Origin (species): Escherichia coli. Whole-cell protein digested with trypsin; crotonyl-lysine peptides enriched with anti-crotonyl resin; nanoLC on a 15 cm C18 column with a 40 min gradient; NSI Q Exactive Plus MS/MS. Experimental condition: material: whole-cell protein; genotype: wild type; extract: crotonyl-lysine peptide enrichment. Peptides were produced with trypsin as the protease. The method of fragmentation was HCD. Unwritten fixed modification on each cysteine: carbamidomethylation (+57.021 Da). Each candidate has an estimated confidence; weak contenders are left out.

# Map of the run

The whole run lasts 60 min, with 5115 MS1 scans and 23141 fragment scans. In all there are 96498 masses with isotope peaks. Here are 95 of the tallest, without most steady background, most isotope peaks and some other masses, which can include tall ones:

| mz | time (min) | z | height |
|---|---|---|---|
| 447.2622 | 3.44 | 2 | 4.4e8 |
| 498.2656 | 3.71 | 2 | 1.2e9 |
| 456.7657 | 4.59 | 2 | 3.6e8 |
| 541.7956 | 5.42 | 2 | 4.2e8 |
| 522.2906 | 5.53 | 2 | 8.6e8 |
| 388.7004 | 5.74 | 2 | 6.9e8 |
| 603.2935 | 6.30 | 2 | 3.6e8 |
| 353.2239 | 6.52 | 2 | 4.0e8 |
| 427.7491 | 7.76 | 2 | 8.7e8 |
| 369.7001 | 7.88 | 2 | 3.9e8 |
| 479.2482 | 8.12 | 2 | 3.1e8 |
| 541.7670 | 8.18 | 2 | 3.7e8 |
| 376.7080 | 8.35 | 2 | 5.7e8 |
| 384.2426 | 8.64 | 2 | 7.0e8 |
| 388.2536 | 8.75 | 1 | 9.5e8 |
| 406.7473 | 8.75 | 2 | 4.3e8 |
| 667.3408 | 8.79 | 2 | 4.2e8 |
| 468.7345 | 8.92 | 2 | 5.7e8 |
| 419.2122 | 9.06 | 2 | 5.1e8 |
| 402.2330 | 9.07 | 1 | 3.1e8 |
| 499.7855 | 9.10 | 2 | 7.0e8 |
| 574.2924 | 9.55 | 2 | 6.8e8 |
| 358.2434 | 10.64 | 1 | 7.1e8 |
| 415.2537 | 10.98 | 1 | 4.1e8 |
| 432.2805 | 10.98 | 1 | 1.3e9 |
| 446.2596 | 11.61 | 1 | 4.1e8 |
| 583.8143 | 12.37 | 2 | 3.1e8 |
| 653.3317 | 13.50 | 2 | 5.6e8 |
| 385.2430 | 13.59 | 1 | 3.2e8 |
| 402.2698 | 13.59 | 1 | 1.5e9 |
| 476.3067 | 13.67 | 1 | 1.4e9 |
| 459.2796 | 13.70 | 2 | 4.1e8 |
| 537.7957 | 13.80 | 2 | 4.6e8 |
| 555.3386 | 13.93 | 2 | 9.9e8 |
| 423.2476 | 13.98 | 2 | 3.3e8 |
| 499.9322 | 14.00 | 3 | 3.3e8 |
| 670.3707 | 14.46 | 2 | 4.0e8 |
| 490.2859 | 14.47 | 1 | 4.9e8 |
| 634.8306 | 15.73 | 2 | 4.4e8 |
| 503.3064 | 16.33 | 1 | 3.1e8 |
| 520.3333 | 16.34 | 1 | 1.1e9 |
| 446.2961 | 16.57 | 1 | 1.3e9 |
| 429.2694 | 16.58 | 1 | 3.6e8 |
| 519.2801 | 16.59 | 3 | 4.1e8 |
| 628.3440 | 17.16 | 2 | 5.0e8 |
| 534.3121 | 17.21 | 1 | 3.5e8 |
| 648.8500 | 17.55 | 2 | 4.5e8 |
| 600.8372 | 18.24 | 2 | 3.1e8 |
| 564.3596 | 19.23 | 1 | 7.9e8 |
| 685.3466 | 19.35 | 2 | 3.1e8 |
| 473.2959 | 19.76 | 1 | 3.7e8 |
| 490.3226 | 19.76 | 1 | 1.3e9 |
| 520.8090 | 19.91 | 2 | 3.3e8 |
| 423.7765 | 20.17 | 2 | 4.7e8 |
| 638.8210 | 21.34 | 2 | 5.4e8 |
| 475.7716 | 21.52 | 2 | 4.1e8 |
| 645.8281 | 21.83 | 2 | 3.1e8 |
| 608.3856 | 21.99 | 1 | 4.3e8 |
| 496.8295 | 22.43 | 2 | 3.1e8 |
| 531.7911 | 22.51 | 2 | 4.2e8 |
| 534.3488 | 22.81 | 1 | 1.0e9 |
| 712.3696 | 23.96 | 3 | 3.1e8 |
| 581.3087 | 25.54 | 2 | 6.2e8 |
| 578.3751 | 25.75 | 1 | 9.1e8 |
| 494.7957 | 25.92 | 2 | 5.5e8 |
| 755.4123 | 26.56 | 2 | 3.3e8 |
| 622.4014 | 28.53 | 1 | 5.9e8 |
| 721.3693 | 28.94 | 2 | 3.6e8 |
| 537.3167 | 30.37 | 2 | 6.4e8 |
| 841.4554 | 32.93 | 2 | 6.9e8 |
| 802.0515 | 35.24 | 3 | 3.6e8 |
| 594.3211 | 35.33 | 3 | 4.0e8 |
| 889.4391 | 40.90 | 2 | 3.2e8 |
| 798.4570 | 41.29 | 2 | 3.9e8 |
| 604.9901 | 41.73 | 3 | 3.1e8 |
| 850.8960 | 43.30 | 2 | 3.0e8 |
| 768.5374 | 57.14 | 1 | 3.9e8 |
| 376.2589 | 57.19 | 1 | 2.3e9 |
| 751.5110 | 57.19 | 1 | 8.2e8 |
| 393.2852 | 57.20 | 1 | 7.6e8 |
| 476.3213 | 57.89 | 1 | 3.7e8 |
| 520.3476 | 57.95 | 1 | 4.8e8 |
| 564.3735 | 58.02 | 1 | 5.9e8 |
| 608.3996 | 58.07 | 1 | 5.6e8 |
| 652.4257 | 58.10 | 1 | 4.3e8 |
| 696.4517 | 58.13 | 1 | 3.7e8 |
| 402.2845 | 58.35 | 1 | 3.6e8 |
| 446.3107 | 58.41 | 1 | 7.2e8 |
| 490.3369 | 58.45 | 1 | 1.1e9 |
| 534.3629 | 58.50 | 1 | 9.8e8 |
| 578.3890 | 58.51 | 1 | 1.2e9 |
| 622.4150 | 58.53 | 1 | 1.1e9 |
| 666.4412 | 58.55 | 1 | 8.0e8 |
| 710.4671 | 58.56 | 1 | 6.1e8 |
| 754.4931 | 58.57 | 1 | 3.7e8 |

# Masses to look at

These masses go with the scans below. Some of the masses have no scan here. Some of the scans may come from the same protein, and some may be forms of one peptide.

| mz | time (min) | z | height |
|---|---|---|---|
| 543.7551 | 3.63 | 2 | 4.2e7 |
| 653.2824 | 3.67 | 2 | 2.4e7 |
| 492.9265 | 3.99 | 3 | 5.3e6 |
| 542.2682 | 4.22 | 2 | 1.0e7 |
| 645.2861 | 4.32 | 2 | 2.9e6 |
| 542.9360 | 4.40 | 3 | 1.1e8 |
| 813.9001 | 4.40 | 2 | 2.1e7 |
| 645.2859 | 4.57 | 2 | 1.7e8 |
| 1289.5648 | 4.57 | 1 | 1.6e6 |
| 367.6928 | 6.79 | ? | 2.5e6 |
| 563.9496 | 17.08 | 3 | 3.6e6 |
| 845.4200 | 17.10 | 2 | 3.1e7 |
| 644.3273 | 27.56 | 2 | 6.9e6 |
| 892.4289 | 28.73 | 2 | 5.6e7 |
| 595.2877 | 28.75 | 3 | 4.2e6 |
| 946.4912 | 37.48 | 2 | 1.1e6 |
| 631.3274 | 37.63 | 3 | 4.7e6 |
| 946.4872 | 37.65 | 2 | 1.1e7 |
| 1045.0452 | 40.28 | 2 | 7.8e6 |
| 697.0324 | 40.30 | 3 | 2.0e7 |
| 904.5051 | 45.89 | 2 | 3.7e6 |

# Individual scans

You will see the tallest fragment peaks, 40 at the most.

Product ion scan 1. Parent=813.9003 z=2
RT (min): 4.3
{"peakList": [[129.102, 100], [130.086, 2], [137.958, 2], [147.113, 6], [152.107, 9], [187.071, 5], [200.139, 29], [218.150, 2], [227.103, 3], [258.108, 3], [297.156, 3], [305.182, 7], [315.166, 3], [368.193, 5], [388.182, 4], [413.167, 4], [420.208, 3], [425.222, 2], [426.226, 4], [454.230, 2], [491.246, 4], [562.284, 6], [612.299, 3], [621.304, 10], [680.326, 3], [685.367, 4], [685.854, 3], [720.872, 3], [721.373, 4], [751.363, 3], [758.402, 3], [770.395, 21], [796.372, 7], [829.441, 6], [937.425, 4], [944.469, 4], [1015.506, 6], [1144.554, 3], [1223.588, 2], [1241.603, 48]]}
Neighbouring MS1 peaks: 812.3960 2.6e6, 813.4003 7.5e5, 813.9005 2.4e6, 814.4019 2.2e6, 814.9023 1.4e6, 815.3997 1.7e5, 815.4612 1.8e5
Assignment: ADAKPEADAK[+68.0262]AADSAK (confidence 99%)
Ions assigned:
129.102,y1-H2O
130.086,y1-NH3
147.113,y1
187.071,b2
200.139,y2-H2O
218.150,y2
258.108,b3
305.182,y3
315.166,internal DAK
368.193,b4-H2O
413.167,internal PEAD
420.208,y4
454.230,internal ADAK[+68.0262]
491.246,y5
562.284,y6
612.299,b6
621.304,y12 2+
680.326,internal PEADAK[+68.0262]
720.872,y14 2+
721.373,y14 2+ isotope
758.402,y7
829.441,y8
944.469,y9
1015.506,y10
1144.554,y11
1223.588,y12-H2O
1241.603,y12

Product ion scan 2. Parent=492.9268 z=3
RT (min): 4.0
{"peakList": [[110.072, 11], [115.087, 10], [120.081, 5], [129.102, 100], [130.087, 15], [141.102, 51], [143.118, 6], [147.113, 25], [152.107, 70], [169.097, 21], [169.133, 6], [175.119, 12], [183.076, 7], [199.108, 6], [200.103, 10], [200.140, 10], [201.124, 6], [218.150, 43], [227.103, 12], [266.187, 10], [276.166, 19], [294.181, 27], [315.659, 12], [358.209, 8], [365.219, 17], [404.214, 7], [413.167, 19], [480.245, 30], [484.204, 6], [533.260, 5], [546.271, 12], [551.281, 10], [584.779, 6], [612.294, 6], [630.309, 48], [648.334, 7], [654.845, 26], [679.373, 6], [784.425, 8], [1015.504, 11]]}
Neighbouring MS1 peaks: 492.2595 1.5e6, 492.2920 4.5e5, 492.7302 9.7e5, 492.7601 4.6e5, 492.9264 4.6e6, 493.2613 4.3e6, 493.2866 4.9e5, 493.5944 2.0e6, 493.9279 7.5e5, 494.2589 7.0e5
Assignment: PAPK[+68.0262]ADAKPEADAK (confidence 90%)
Ions assigned:
129.102,y1-H2O
130.087,y1-NH3
141.102,a2
147.113,y1
169.097,b2
200.140,y2-H2O
201.124,y2-NH3
218.150,y2
315.659,y6 2+
365.219,internal APK[+68.0262]
404.214,y4
413.167,internal PEAD
480.245,internal PK[+68.0262]AD
484.204,internal PEADA
533.260,y5
551.281,internal PK[+68.0262]ADA
612.294,y6-H2O
630.309,y6
648.334,b6
654.845,y12 2+
679.373,internal PK[+68.0262]ADAK
1015.504,y10

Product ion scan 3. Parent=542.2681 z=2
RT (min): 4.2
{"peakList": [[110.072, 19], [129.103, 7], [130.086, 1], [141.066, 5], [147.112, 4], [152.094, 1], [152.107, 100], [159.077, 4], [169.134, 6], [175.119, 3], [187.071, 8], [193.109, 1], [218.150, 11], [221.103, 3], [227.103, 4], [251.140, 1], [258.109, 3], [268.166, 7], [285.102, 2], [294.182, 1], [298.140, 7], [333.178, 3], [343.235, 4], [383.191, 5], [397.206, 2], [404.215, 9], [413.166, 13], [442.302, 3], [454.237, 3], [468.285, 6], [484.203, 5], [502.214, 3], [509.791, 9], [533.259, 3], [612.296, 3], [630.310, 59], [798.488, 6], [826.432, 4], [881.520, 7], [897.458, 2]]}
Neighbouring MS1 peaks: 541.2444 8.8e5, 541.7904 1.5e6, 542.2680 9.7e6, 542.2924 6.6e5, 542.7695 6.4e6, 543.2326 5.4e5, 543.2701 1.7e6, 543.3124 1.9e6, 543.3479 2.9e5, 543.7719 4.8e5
Compared with scan 2, this peptide measures about 393.24 Da lighter. The peaks in common include that scan's y1, y2, y4, y5 and y6.
Assignment: ADAK[+68.0262]PEADAK (confidence 99%)
Ions assigned:
129.103,y1-H2O
130.086,y1-NH3
147.112,y1
159.077,a2
187.071,b2
218.150,y2
258.109,b3
298.140,internal PEA
333.178,y3
383.191,internal DAK[+68.0262]
404.215,y4
413.166,internal PEAD
484.203,internal PEADA
533.259,y5
612.296,y6-H2O
630.310,y6
826.432,y7

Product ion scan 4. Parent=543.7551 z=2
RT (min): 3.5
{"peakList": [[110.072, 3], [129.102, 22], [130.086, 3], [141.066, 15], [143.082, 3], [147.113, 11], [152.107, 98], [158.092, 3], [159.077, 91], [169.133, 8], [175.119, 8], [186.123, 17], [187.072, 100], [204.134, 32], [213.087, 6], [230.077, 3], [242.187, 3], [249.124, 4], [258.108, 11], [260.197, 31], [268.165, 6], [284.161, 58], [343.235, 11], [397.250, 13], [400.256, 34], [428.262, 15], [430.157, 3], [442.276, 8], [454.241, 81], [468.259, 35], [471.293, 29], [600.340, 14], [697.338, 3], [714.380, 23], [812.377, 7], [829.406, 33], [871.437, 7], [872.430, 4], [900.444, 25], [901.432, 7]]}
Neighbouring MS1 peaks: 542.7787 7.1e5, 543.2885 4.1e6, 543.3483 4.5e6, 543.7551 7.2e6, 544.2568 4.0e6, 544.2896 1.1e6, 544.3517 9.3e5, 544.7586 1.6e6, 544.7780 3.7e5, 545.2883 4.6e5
Assignment: DAADNEAK[+68.0262]GK (confidence 99%)
Ions assigned:
129.102,y1-H2O
130.086,y1-NH3
143.082,internal AA
147.113,y1
159.077,a2
186.123,y2-H2O
187.072,b2
204.134,y2
230.077,internal DN
258.108,b3
268.165,internal AK[+68.0262]
400.256,y3
430.157,internal ADNE
471.293,y4
600.340,y5
714.380,y6
812.377,y7-NH3
829.406,y7
900.444,y8

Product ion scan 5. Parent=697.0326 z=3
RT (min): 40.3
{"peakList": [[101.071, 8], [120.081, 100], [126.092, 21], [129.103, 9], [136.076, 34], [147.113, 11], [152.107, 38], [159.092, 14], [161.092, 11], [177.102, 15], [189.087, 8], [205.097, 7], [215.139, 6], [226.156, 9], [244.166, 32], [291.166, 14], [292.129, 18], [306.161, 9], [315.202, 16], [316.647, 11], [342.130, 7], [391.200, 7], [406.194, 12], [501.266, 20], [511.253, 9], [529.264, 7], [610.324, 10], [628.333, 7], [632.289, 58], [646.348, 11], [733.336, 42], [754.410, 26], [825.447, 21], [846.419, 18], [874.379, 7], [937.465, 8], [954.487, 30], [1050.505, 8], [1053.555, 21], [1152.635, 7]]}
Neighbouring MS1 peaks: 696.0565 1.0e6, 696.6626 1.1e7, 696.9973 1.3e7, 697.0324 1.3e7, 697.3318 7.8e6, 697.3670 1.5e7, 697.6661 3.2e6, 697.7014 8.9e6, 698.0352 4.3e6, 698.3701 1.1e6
Assignment: TSSTGLVYQVVEAGK[+68.0262]GEAPK (confidence 99%)
Ions assigned:
101.071,immonium Q
129.103,y1-H2O
136.076,immonium Y
147.113,y1
161.092,a2
189.087,b2
226.156,y2-H2O
244.166,y2
315.202,y3
391.200,internal VYQ
501.266,y5
529.264,b6-H2O
628.333,b7-H2O
646.348,b7
754.410,y7
825.447,y8
937.465,b9
954.487,y9
1053.555,y10
1152.635,y11

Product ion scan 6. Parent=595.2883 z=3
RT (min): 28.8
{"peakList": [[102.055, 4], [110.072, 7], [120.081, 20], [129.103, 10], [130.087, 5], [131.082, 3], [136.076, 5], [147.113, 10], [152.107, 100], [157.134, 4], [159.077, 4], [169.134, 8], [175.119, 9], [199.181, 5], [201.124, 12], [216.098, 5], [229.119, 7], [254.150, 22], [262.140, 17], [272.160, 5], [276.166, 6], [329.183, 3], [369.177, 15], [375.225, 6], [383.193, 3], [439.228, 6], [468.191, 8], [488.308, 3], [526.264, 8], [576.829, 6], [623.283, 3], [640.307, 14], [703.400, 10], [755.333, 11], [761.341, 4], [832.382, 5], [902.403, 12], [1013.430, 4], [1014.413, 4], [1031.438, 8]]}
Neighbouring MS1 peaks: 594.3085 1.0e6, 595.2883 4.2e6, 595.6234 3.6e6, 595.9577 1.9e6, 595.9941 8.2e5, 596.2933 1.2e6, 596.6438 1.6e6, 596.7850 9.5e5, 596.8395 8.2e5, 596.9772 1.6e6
Assignment: GTLIDGK[+68.0262]EFDNSYTR (confidence 99%)
Ions assigned:
102.055,immonium E
120.081,immonium F
131.082,a2
136.076,immonium Y
159.077,b2
175.119,y1
254.150,b3-H2O
272.160,b3
276.166,y2
369.177,internal DGK[+68.0262]
383.193,internal GK[+68.0262]E
439.228,y3
526.264,y4
623.283,y5-NH3
640.307,y5
755.333,y6
902.403,y7
1013.430,y8-H2O
1014.413,y8-NH3
1031.438,y8

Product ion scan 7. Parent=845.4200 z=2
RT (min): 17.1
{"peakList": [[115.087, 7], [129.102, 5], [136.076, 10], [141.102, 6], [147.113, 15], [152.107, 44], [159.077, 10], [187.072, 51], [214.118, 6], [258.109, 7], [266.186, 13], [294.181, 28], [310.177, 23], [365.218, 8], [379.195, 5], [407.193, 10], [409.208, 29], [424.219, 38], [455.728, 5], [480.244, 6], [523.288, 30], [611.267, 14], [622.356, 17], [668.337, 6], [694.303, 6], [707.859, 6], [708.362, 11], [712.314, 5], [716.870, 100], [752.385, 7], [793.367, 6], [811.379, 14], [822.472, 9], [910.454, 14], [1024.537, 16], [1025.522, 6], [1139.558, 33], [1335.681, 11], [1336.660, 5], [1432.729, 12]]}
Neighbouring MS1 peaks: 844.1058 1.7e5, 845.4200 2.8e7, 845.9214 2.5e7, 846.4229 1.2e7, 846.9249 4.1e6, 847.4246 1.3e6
Assignment: GEAPK[+68.0262]DSDTVVVNYK (confidence 99%)
Ions assigned:
129.102,y1-H2O
136.076,immonium Y
147.113,y1
159.077,a2
187.072,b2
214.118,internal VN
258.109,b3
266.186,internal PK[+68.0262]-CO
294.181,internal PK[+68.0262]
310.177,y2
365.218,internal APK[+68.0262]
407.193,y3-NH3
409.208,internal PK[+68.0262]D
424.219,y3
480.244,internal APK[+68.0262]D
523.288,y4
611.267,internal PK[+68.0262]DSD
622.356,y5
707.859,y12-H2O 2+
708.362,y12-NH3 2+
712.314,internal PK[+68.0262]DSDT
716.870,y12 2+
752.385,y13 2+
822.472,y7
1024.537,y9
1139.558,y10
1335.681,y11
1432.729,y12

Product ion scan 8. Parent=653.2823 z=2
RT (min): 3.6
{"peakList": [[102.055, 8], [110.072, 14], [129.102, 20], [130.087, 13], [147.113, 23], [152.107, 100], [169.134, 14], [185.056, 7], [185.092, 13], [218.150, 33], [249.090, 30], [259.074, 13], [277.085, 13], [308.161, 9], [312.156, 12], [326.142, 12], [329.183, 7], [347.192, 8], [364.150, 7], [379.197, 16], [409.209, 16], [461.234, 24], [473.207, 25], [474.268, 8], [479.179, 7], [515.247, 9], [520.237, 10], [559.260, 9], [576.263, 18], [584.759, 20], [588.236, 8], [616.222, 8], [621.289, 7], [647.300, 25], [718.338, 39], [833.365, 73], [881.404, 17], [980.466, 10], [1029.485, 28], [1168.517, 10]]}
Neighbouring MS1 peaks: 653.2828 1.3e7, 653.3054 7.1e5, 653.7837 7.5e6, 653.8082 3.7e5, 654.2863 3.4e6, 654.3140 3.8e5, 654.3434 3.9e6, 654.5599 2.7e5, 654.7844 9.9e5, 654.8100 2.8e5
Assignment: M[+15.9949]EK[+68.0262]DAADNEAK (confidence 99%)
Ions assigned:
102.055,immonium E
129.102,y1-H2O
130.087,y1-NH3
147.113,y1
218.150,y2
249.090,a2
259.074,b2-H2O
277.085,b2
312.156,internal K[+68.0262]D
329.183,y3-H2O
347.192,y3
409.209,b3-CH4SO
461.234,y4
473.207,b3
515.247,y9 2+
576.263,y5
588.236,b4
621.289,precursor-CH4SO 2+
647.300,y6
718.338,y7
833.365,y8
1029.485,y9

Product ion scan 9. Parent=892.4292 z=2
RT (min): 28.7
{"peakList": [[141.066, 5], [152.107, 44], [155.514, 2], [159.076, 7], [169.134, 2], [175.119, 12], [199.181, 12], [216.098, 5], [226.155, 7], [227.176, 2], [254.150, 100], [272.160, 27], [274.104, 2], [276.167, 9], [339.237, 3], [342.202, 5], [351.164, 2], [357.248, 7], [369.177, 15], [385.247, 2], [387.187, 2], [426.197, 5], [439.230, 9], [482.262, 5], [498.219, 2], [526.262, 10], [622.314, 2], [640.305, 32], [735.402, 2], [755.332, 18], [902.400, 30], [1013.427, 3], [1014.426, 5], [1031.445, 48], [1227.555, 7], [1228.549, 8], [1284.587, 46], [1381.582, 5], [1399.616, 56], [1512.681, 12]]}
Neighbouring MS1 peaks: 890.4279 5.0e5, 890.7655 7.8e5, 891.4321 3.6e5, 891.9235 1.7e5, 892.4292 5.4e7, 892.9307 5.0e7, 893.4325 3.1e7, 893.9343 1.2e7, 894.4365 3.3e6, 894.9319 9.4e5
The same neutral mass as scan 6, in a different charge state and at about the same time. Shared peaks include scan 6's y1, y2, y3, y4, y5, y6, y7 and y8.
Assignment: GTLIDGK[+68.0262]EFDNSYTR (confidence 99%)
Ions assigned:
141.066,b2-H2O
159.076,b2
175.119,y1
199.181,internal LI-CO
227.176,internal LI
254.150,b3-H2O
272.160,b3
276.167,y2
342.202,internal LID
357.248,a4
369.177,internal DGK[+68.0262]
385.247,b4
439.230,y3
482.262,b5-H2O
498.219,internal DGK[+68.0262]E
526.262,y4
640.305,y5
735.402,b7-H2O
755.332,y6
902.400,y7
1013.427,y8-H2O
1014.426,y8-NH3
1031.445,y8
1227.555,y9
1228.549,y9 isotope
1284.587,y10
1399.616,y11

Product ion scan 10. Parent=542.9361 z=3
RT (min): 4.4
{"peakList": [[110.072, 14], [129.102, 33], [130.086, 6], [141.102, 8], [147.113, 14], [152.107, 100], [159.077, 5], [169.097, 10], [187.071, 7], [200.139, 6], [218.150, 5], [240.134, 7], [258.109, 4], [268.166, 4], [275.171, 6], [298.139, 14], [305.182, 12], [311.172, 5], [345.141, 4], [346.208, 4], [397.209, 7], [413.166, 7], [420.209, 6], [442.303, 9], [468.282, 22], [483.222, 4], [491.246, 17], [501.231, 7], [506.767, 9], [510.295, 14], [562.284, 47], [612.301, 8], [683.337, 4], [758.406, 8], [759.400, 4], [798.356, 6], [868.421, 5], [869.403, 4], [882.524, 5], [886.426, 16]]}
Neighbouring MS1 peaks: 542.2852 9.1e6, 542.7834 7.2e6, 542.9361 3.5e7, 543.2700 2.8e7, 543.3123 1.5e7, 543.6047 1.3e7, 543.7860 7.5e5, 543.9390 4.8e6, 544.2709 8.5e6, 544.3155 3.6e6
The same neutral mass as scan 1, in a different charge state and at about the same time. The peaks in common include that scan's b6, y1, y2, y3, y4, y5, y6 and y7.
Assignment: ADAKPEADAK[+68.0262]AADSAK (confidence 99%)
Ions assigned:
129.102,y1-H2O
130.086,y1-NH3
147.113,y1
159.077,a2
187.071,b2
200.139,y2-H2O
218.150,y2
258.109,b3
298.139,b6-NH3 2+
305.182,y3
345.141,internal AADS
413.166,internal PEAD
420.209,y4
491.246,y5
562.284,y6
612.301,b6
683.337,b7
758.406,y7
869.403,b9

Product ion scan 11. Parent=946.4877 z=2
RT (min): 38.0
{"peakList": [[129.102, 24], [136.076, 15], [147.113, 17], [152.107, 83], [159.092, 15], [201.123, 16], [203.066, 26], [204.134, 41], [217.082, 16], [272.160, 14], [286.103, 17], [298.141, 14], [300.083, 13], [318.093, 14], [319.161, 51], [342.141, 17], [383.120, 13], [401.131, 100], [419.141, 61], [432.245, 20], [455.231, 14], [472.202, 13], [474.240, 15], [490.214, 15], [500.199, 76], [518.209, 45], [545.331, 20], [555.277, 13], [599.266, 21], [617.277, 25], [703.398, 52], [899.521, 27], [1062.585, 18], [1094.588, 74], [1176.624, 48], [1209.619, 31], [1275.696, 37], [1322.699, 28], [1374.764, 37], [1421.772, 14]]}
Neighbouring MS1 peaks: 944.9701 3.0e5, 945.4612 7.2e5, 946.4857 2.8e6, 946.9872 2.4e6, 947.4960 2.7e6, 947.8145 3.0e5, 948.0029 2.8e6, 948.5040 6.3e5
Assignment: DSDTVVVNYK[+68.0262]GTLIDGK (confidence 99%)
Ions assigned:
129.102,y1-H2O
136.076,immonium Y
147.113,y1
201.123,internal TV
203.066,b2
204.134,y2
217.082,internal DT
272.160,internal GTL
300.083,b3-H2O
318.093,b3
319.161,y3
401.131,b4-H2O
419.141,b4
432.245,y4
490.214,a5
500.199,b5-H2O
518.209,b5
545.331,y5
599.266,b6-H2O
617.277,b6
703.398,y7
899.521,y8
1062.585,y9
1176.624,y10
1275.696,y11
1374.764,y12

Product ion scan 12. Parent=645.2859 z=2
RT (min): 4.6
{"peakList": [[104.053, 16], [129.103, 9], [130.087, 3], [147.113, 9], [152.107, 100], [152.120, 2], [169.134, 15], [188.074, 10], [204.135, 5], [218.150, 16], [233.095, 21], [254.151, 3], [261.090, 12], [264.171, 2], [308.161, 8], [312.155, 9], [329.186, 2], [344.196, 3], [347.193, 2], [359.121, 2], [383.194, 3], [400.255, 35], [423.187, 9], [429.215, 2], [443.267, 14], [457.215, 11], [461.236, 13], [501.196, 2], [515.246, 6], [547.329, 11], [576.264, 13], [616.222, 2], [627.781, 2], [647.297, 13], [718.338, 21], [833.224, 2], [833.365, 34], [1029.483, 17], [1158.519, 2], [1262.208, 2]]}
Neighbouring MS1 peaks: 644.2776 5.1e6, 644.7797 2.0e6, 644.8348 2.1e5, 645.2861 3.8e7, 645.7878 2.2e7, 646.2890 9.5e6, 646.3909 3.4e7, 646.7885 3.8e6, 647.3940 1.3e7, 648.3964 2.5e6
Relative to scan 8, this peptide measures about 15.99 Da lighter. Shared peaks include that scan's y3, y4, y5, y6, y7, y8, y9 and y9 2+. Moved by the same mass: scan 8's b2 to 261.090, b3 to 457.215.
Assignment: MEK[+68.0262]DAADNEAK (confidence 99%)
Ions assigned:
104.053,immonium M
129.103,y1-H2O
130.087,y1-NH3
147.113,y1
218.150,y2
233.095,a2
261.090,b2
312.155,internal K[+68.0262]D
329.186,y3-H2O
347.193,y3
359.121,internal DNE
383.194,internal K[+68.0262]DA
429.215,a3
457.215,b3
461.236,y4
515.246,y9 2+
576.264,y5
647.297,y6
718.338,y7
833.365,y8
1029.483,y9
1158.519,y10

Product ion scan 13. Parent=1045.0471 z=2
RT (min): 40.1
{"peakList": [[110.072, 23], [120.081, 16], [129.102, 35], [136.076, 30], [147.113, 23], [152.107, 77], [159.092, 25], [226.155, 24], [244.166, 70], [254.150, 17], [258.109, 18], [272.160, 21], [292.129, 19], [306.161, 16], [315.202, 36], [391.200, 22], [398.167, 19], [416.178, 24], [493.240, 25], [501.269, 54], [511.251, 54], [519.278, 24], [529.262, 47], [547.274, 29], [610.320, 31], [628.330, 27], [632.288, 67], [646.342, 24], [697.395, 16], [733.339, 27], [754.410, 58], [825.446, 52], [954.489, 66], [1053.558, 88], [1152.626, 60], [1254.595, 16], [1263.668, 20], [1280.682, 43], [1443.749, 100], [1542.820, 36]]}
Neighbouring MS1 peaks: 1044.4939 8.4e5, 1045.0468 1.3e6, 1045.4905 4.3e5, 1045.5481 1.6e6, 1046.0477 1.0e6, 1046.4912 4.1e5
The same neutral mass as scan 5, in a different charge state and at about the same time. Recurring here: scan 5's y2, y3, y5, y7, y8, y9, y10 and y11.
Assignment: TSSTGLVYQVVEAGK[+68.0262]GEAPK (confidence 99%)
Ions assigned:
129.102,y1-H2O
136.076,immonium Y
147.113,y1
226.155,y2-H2O
244.166,y2
254.150,internal GK[+68.0262]
258.109,b3-H2O
272.160,internal TGL
292.129,internal YQ
315.202,y3
391.200,internal VYQ
416.178,b5-H2O
501.269,y5
519.278,a6
529.262,b6-H2O
547.274,b6
628.330,b7-H2O
646.342,b7
697.395,y6
754.410,y7
825.446,y8
954.489,y9
1053.558,y10
1152.626,y11
1263.668,y12-NH3
1280.682,y12
1443.749,y13
1542.820,y14

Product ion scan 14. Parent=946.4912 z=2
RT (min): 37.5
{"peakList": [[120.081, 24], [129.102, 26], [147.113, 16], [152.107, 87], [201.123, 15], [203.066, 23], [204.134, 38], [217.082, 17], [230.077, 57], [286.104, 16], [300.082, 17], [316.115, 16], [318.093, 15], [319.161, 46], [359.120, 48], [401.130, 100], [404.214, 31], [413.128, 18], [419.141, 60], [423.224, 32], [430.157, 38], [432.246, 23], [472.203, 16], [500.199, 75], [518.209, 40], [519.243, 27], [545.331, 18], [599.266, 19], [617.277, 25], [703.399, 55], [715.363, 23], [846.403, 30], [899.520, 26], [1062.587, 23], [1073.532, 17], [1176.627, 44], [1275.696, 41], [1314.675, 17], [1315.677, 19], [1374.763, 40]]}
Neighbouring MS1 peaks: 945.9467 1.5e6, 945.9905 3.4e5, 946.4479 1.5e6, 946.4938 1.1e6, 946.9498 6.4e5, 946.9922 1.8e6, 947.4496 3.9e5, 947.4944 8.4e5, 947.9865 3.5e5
The same precursor as scan 11. Shared peaks include scan 11's y4, y5, y7, y8, y9, y10, y11 and y12.
Assignment: DSDTVVVNYK[+68.0262]GTLIDGK (confidence 90%)
Ions assigned:
129.102,y1-H2O
147.113,y1
201.123,internal TV
203.066,b2
204.134,y2
217.082,internal DT
300.082,b3-H2O
318.093,b3
319.161,y3
401.130,b4-H2O
419.141,b4
432.246,y4
500.199,b5-H2O
518.209,b5
545.331,y5
599.266,b6-H2O
617.277,b6
703.399,y7
899.520,y8
1062.587,y9
1176.627,y10
1275.696,y11
1374.763,y12

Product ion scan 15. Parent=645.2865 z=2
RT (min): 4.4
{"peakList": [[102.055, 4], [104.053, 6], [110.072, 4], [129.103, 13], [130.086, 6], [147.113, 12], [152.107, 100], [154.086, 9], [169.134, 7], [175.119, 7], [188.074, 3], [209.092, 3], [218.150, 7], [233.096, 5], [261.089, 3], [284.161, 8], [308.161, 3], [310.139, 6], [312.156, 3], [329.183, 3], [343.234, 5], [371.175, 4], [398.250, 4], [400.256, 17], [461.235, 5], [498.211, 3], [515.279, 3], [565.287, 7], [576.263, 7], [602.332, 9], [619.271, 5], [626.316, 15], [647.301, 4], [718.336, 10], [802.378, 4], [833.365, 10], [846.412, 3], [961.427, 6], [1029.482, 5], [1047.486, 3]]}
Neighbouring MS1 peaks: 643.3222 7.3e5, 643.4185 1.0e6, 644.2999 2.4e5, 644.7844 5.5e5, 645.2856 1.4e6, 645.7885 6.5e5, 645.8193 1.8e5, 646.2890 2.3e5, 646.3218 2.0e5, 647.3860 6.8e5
Same precursor as scan 12 and at about the same time. Recurring here: that scan's y1, y2, y4, y5, y6, y7, y8 and y9.
Assignment: MEK[+68.0262]DAADNEAK (confidence 99%)
Ions assigned:
102.055,immonium E
104.053,immonium M
129.103,y1-H2O
130.086,y1-NH3
147.113,y1
218.150,y2
233.096,a2
261.089,b2
329.183,y3-H2O
461.235,y4
576.263,y5
647.301,y6
718.336,y7
833.365,y8
1029.482,y9

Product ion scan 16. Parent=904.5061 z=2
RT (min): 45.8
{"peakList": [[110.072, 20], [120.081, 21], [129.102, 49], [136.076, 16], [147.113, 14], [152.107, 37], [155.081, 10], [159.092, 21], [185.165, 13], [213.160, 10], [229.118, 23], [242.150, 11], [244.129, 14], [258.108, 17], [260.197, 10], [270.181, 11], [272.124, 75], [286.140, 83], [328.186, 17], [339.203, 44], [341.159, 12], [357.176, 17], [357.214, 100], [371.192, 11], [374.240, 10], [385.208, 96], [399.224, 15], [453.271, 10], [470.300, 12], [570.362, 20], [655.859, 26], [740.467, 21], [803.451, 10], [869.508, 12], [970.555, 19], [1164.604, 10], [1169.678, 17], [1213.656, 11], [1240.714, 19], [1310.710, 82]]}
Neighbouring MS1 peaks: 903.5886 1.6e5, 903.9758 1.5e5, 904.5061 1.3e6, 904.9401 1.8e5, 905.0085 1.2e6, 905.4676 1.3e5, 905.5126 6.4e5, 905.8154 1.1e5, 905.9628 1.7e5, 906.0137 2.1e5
Assignment: LDGVIPGWTEGLK[+68.0262]NIK (confidence 99%)
Ions assigned:
129.102,y1-H2O
147.113,y1
155.081,internal PG
159.092,immonium W
185.165,internal VI-CO
213.160,internal VI
229.118,b2
260.197,y2
270.181,internal GVI
272.124,internal DGV
286.140,b3
341.159,internal PGW
357.214,y3-NH3
374.240,y3
385.208,b4
570.362,y4
655.859,y11 2+
740.467,y6
869.508,y7
970.555,y8
1213.656,y10
1310.710,y11

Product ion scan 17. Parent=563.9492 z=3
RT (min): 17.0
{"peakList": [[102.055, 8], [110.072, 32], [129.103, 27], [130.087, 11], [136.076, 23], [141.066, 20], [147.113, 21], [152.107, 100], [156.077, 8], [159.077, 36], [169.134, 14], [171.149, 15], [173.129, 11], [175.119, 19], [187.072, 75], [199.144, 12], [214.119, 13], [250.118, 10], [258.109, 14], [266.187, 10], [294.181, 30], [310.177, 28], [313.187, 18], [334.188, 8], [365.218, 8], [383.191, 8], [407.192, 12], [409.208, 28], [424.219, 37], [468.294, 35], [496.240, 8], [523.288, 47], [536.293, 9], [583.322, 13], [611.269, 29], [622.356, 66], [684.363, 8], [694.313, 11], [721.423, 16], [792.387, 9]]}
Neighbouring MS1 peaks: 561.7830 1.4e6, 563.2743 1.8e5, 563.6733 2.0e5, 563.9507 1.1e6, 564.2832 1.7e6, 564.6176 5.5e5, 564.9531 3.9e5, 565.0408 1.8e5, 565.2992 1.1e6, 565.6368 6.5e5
The same neutral mass as scan 7, in a different charge state and at about the same time. Shared peaks include that scan's b2, b3, y1, y2, y3, y4 and y5.
Assignment: GEAPK[+68.0262]DSDTVVVNYK (confidence 99%)
Ions assigned:
102.055,immonium E
129.103,y1-H2O
130.087,y1-NH3
136.076,immonium Y
147.113,y1
159.077,a2
171.149,internal VV-CO
187.072,b2
199.144,internal VV
214.119,internal VN
258.109,b3
266.187,internal PK[+68.0262]-CO
294.181,internal PK[+68.0262]
310.177,y2
313.187,internal VVN
365.218,internal APK[+68.0262]
407.192,y3-NH3
409.208,internal PK[+68.0262]D
424.219,y3
496.240,internal PK[+68.0262]DS
523.288,y4
611.269,internal PK[+68.0262]DSD
622.356,y5
721.423,y6

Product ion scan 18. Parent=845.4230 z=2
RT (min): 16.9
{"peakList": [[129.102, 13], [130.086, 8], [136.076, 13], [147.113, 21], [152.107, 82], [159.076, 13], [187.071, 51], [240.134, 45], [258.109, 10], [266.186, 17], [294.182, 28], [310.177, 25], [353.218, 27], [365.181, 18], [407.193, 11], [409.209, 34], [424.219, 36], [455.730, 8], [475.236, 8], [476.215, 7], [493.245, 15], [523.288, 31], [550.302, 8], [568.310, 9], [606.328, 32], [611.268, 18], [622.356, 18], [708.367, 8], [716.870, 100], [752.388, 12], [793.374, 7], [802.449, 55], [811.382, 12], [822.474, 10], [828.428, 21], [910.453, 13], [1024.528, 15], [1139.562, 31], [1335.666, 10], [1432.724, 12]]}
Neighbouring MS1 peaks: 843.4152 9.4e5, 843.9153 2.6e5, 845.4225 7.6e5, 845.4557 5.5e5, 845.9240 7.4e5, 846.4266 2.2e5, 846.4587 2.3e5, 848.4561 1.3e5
Same neutral mass as scan 17, at another charge and at about the same time. The peaks in common include scan 17's b2, b3, y1, y2, y3, y4 and y5.
Assignment: GEAPK[+68.0262]DSDTVVVNYK (confidence 99%)
Ions assigned:
129.102,y1-H2O
130.086,y1-NH3
136.076,immonium Y
147.113,y1
159.076,a2
187.071,b2
258.109,b3
266.186,internal PK[+68.0262]-CO
294.182,internal PK[+68.0262]
310.177,y2
407.193,y3-NH3
409.209,internal PK[+68.0262]D
424.219,y3
523.288,y4
611.268,internal PK[+68.0262]DSD
622.356,y5
716.870,y12 2+
752.388,y13 2+
822.474,y7
1024.528,y9
1139.562,y10
1432.724,y12

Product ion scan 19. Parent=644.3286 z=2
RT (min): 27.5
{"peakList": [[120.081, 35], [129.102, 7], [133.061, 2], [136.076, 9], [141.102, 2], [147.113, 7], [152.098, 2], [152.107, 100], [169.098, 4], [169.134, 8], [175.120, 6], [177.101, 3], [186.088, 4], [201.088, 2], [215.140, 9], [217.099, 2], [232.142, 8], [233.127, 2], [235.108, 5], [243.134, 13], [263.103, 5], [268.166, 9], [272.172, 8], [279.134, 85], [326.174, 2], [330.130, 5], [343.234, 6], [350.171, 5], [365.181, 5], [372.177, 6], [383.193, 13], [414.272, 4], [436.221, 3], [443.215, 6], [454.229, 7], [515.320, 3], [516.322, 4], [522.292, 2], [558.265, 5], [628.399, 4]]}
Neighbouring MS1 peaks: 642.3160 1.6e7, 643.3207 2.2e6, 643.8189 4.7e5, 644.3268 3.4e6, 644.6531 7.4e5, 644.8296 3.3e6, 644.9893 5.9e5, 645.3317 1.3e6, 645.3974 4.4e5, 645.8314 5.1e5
Assignment: none found

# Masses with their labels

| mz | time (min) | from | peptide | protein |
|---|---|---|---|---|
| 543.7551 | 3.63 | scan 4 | DAADNEAK[+68.0262]GK | fkpA |
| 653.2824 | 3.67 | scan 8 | M[+15.9949]EK[+68.0262]DAADNEAK | fkpA |
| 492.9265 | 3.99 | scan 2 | PAPK[+68.0262]ADAKPEADAK | fkpA |
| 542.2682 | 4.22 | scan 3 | ADAK[+68.0262]PEADAK | fkpA |
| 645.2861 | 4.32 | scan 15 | MEK[+68.0262]DAADNEAK | fkpA |
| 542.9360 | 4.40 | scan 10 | ADAKPEADAK[+68.0262]AADSAK | fkpA |
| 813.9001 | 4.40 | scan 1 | ADAKPEADAK[+68.0262]AADSAK | fkpA |
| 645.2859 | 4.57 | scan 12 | MEK[+68.0262]DAADNEAK | fkpA |
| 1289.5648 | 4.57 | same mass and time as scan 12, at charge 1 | MEK[+68.0262]DAADNEAK | fkpA |
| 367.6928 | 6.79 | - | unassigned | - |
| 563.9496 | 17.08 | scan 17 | GEAPK[+68.0262]DSDTVVVNYK | fkpA |
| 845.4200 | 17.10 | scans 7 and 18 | GEAPK[+68.0262]DSDTVVVNYK | fkpA |
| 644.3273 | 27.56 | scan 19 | unassigned | - |
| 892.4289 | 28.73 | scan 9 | GTLIDGK[+68.0262]EFDNSYTR | fkpA |
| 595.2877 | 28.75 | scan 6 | GTLIDGK[+68.0262]EFDNSYTR | fkpA |
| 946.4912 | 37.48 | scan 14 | DSDTVVVNYK[+68.0262]GTLIDGK | fkpA |
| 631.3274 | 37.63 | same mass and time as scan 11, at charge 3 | DSDTVVVNYK[+68.0262]GTLIDGK | fkpA |
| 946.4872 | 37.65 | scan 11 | DSDTVVVNYK[+68.0262]GTLIDGK | fkpA |
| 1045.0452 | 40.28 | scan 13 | TSSTGLVYQVVEAGK[+68.0262]GEAPK | fkpA |
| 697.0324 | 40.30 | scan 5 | TSSTGLVYQVVEAGK[+68.0262]GEAPK | fkpA |
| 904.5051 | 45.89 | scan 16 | LDGVIPGWTEGLK[+68.0262]NIK | fkpA |

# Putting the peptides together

- Scans 1, 2, 3, 4, 5, 6, 7, 8, 9, 10, 11, 12, 13, 14, 15, 16, 17 and 18: 10 peptides of FKBP-type peptidyl-prolyl cis-trans isomerase FkpA (fkpA, P65765). These scans cover residues 117-129, 143-187, 195-210 and 250-269 of its 270 residues.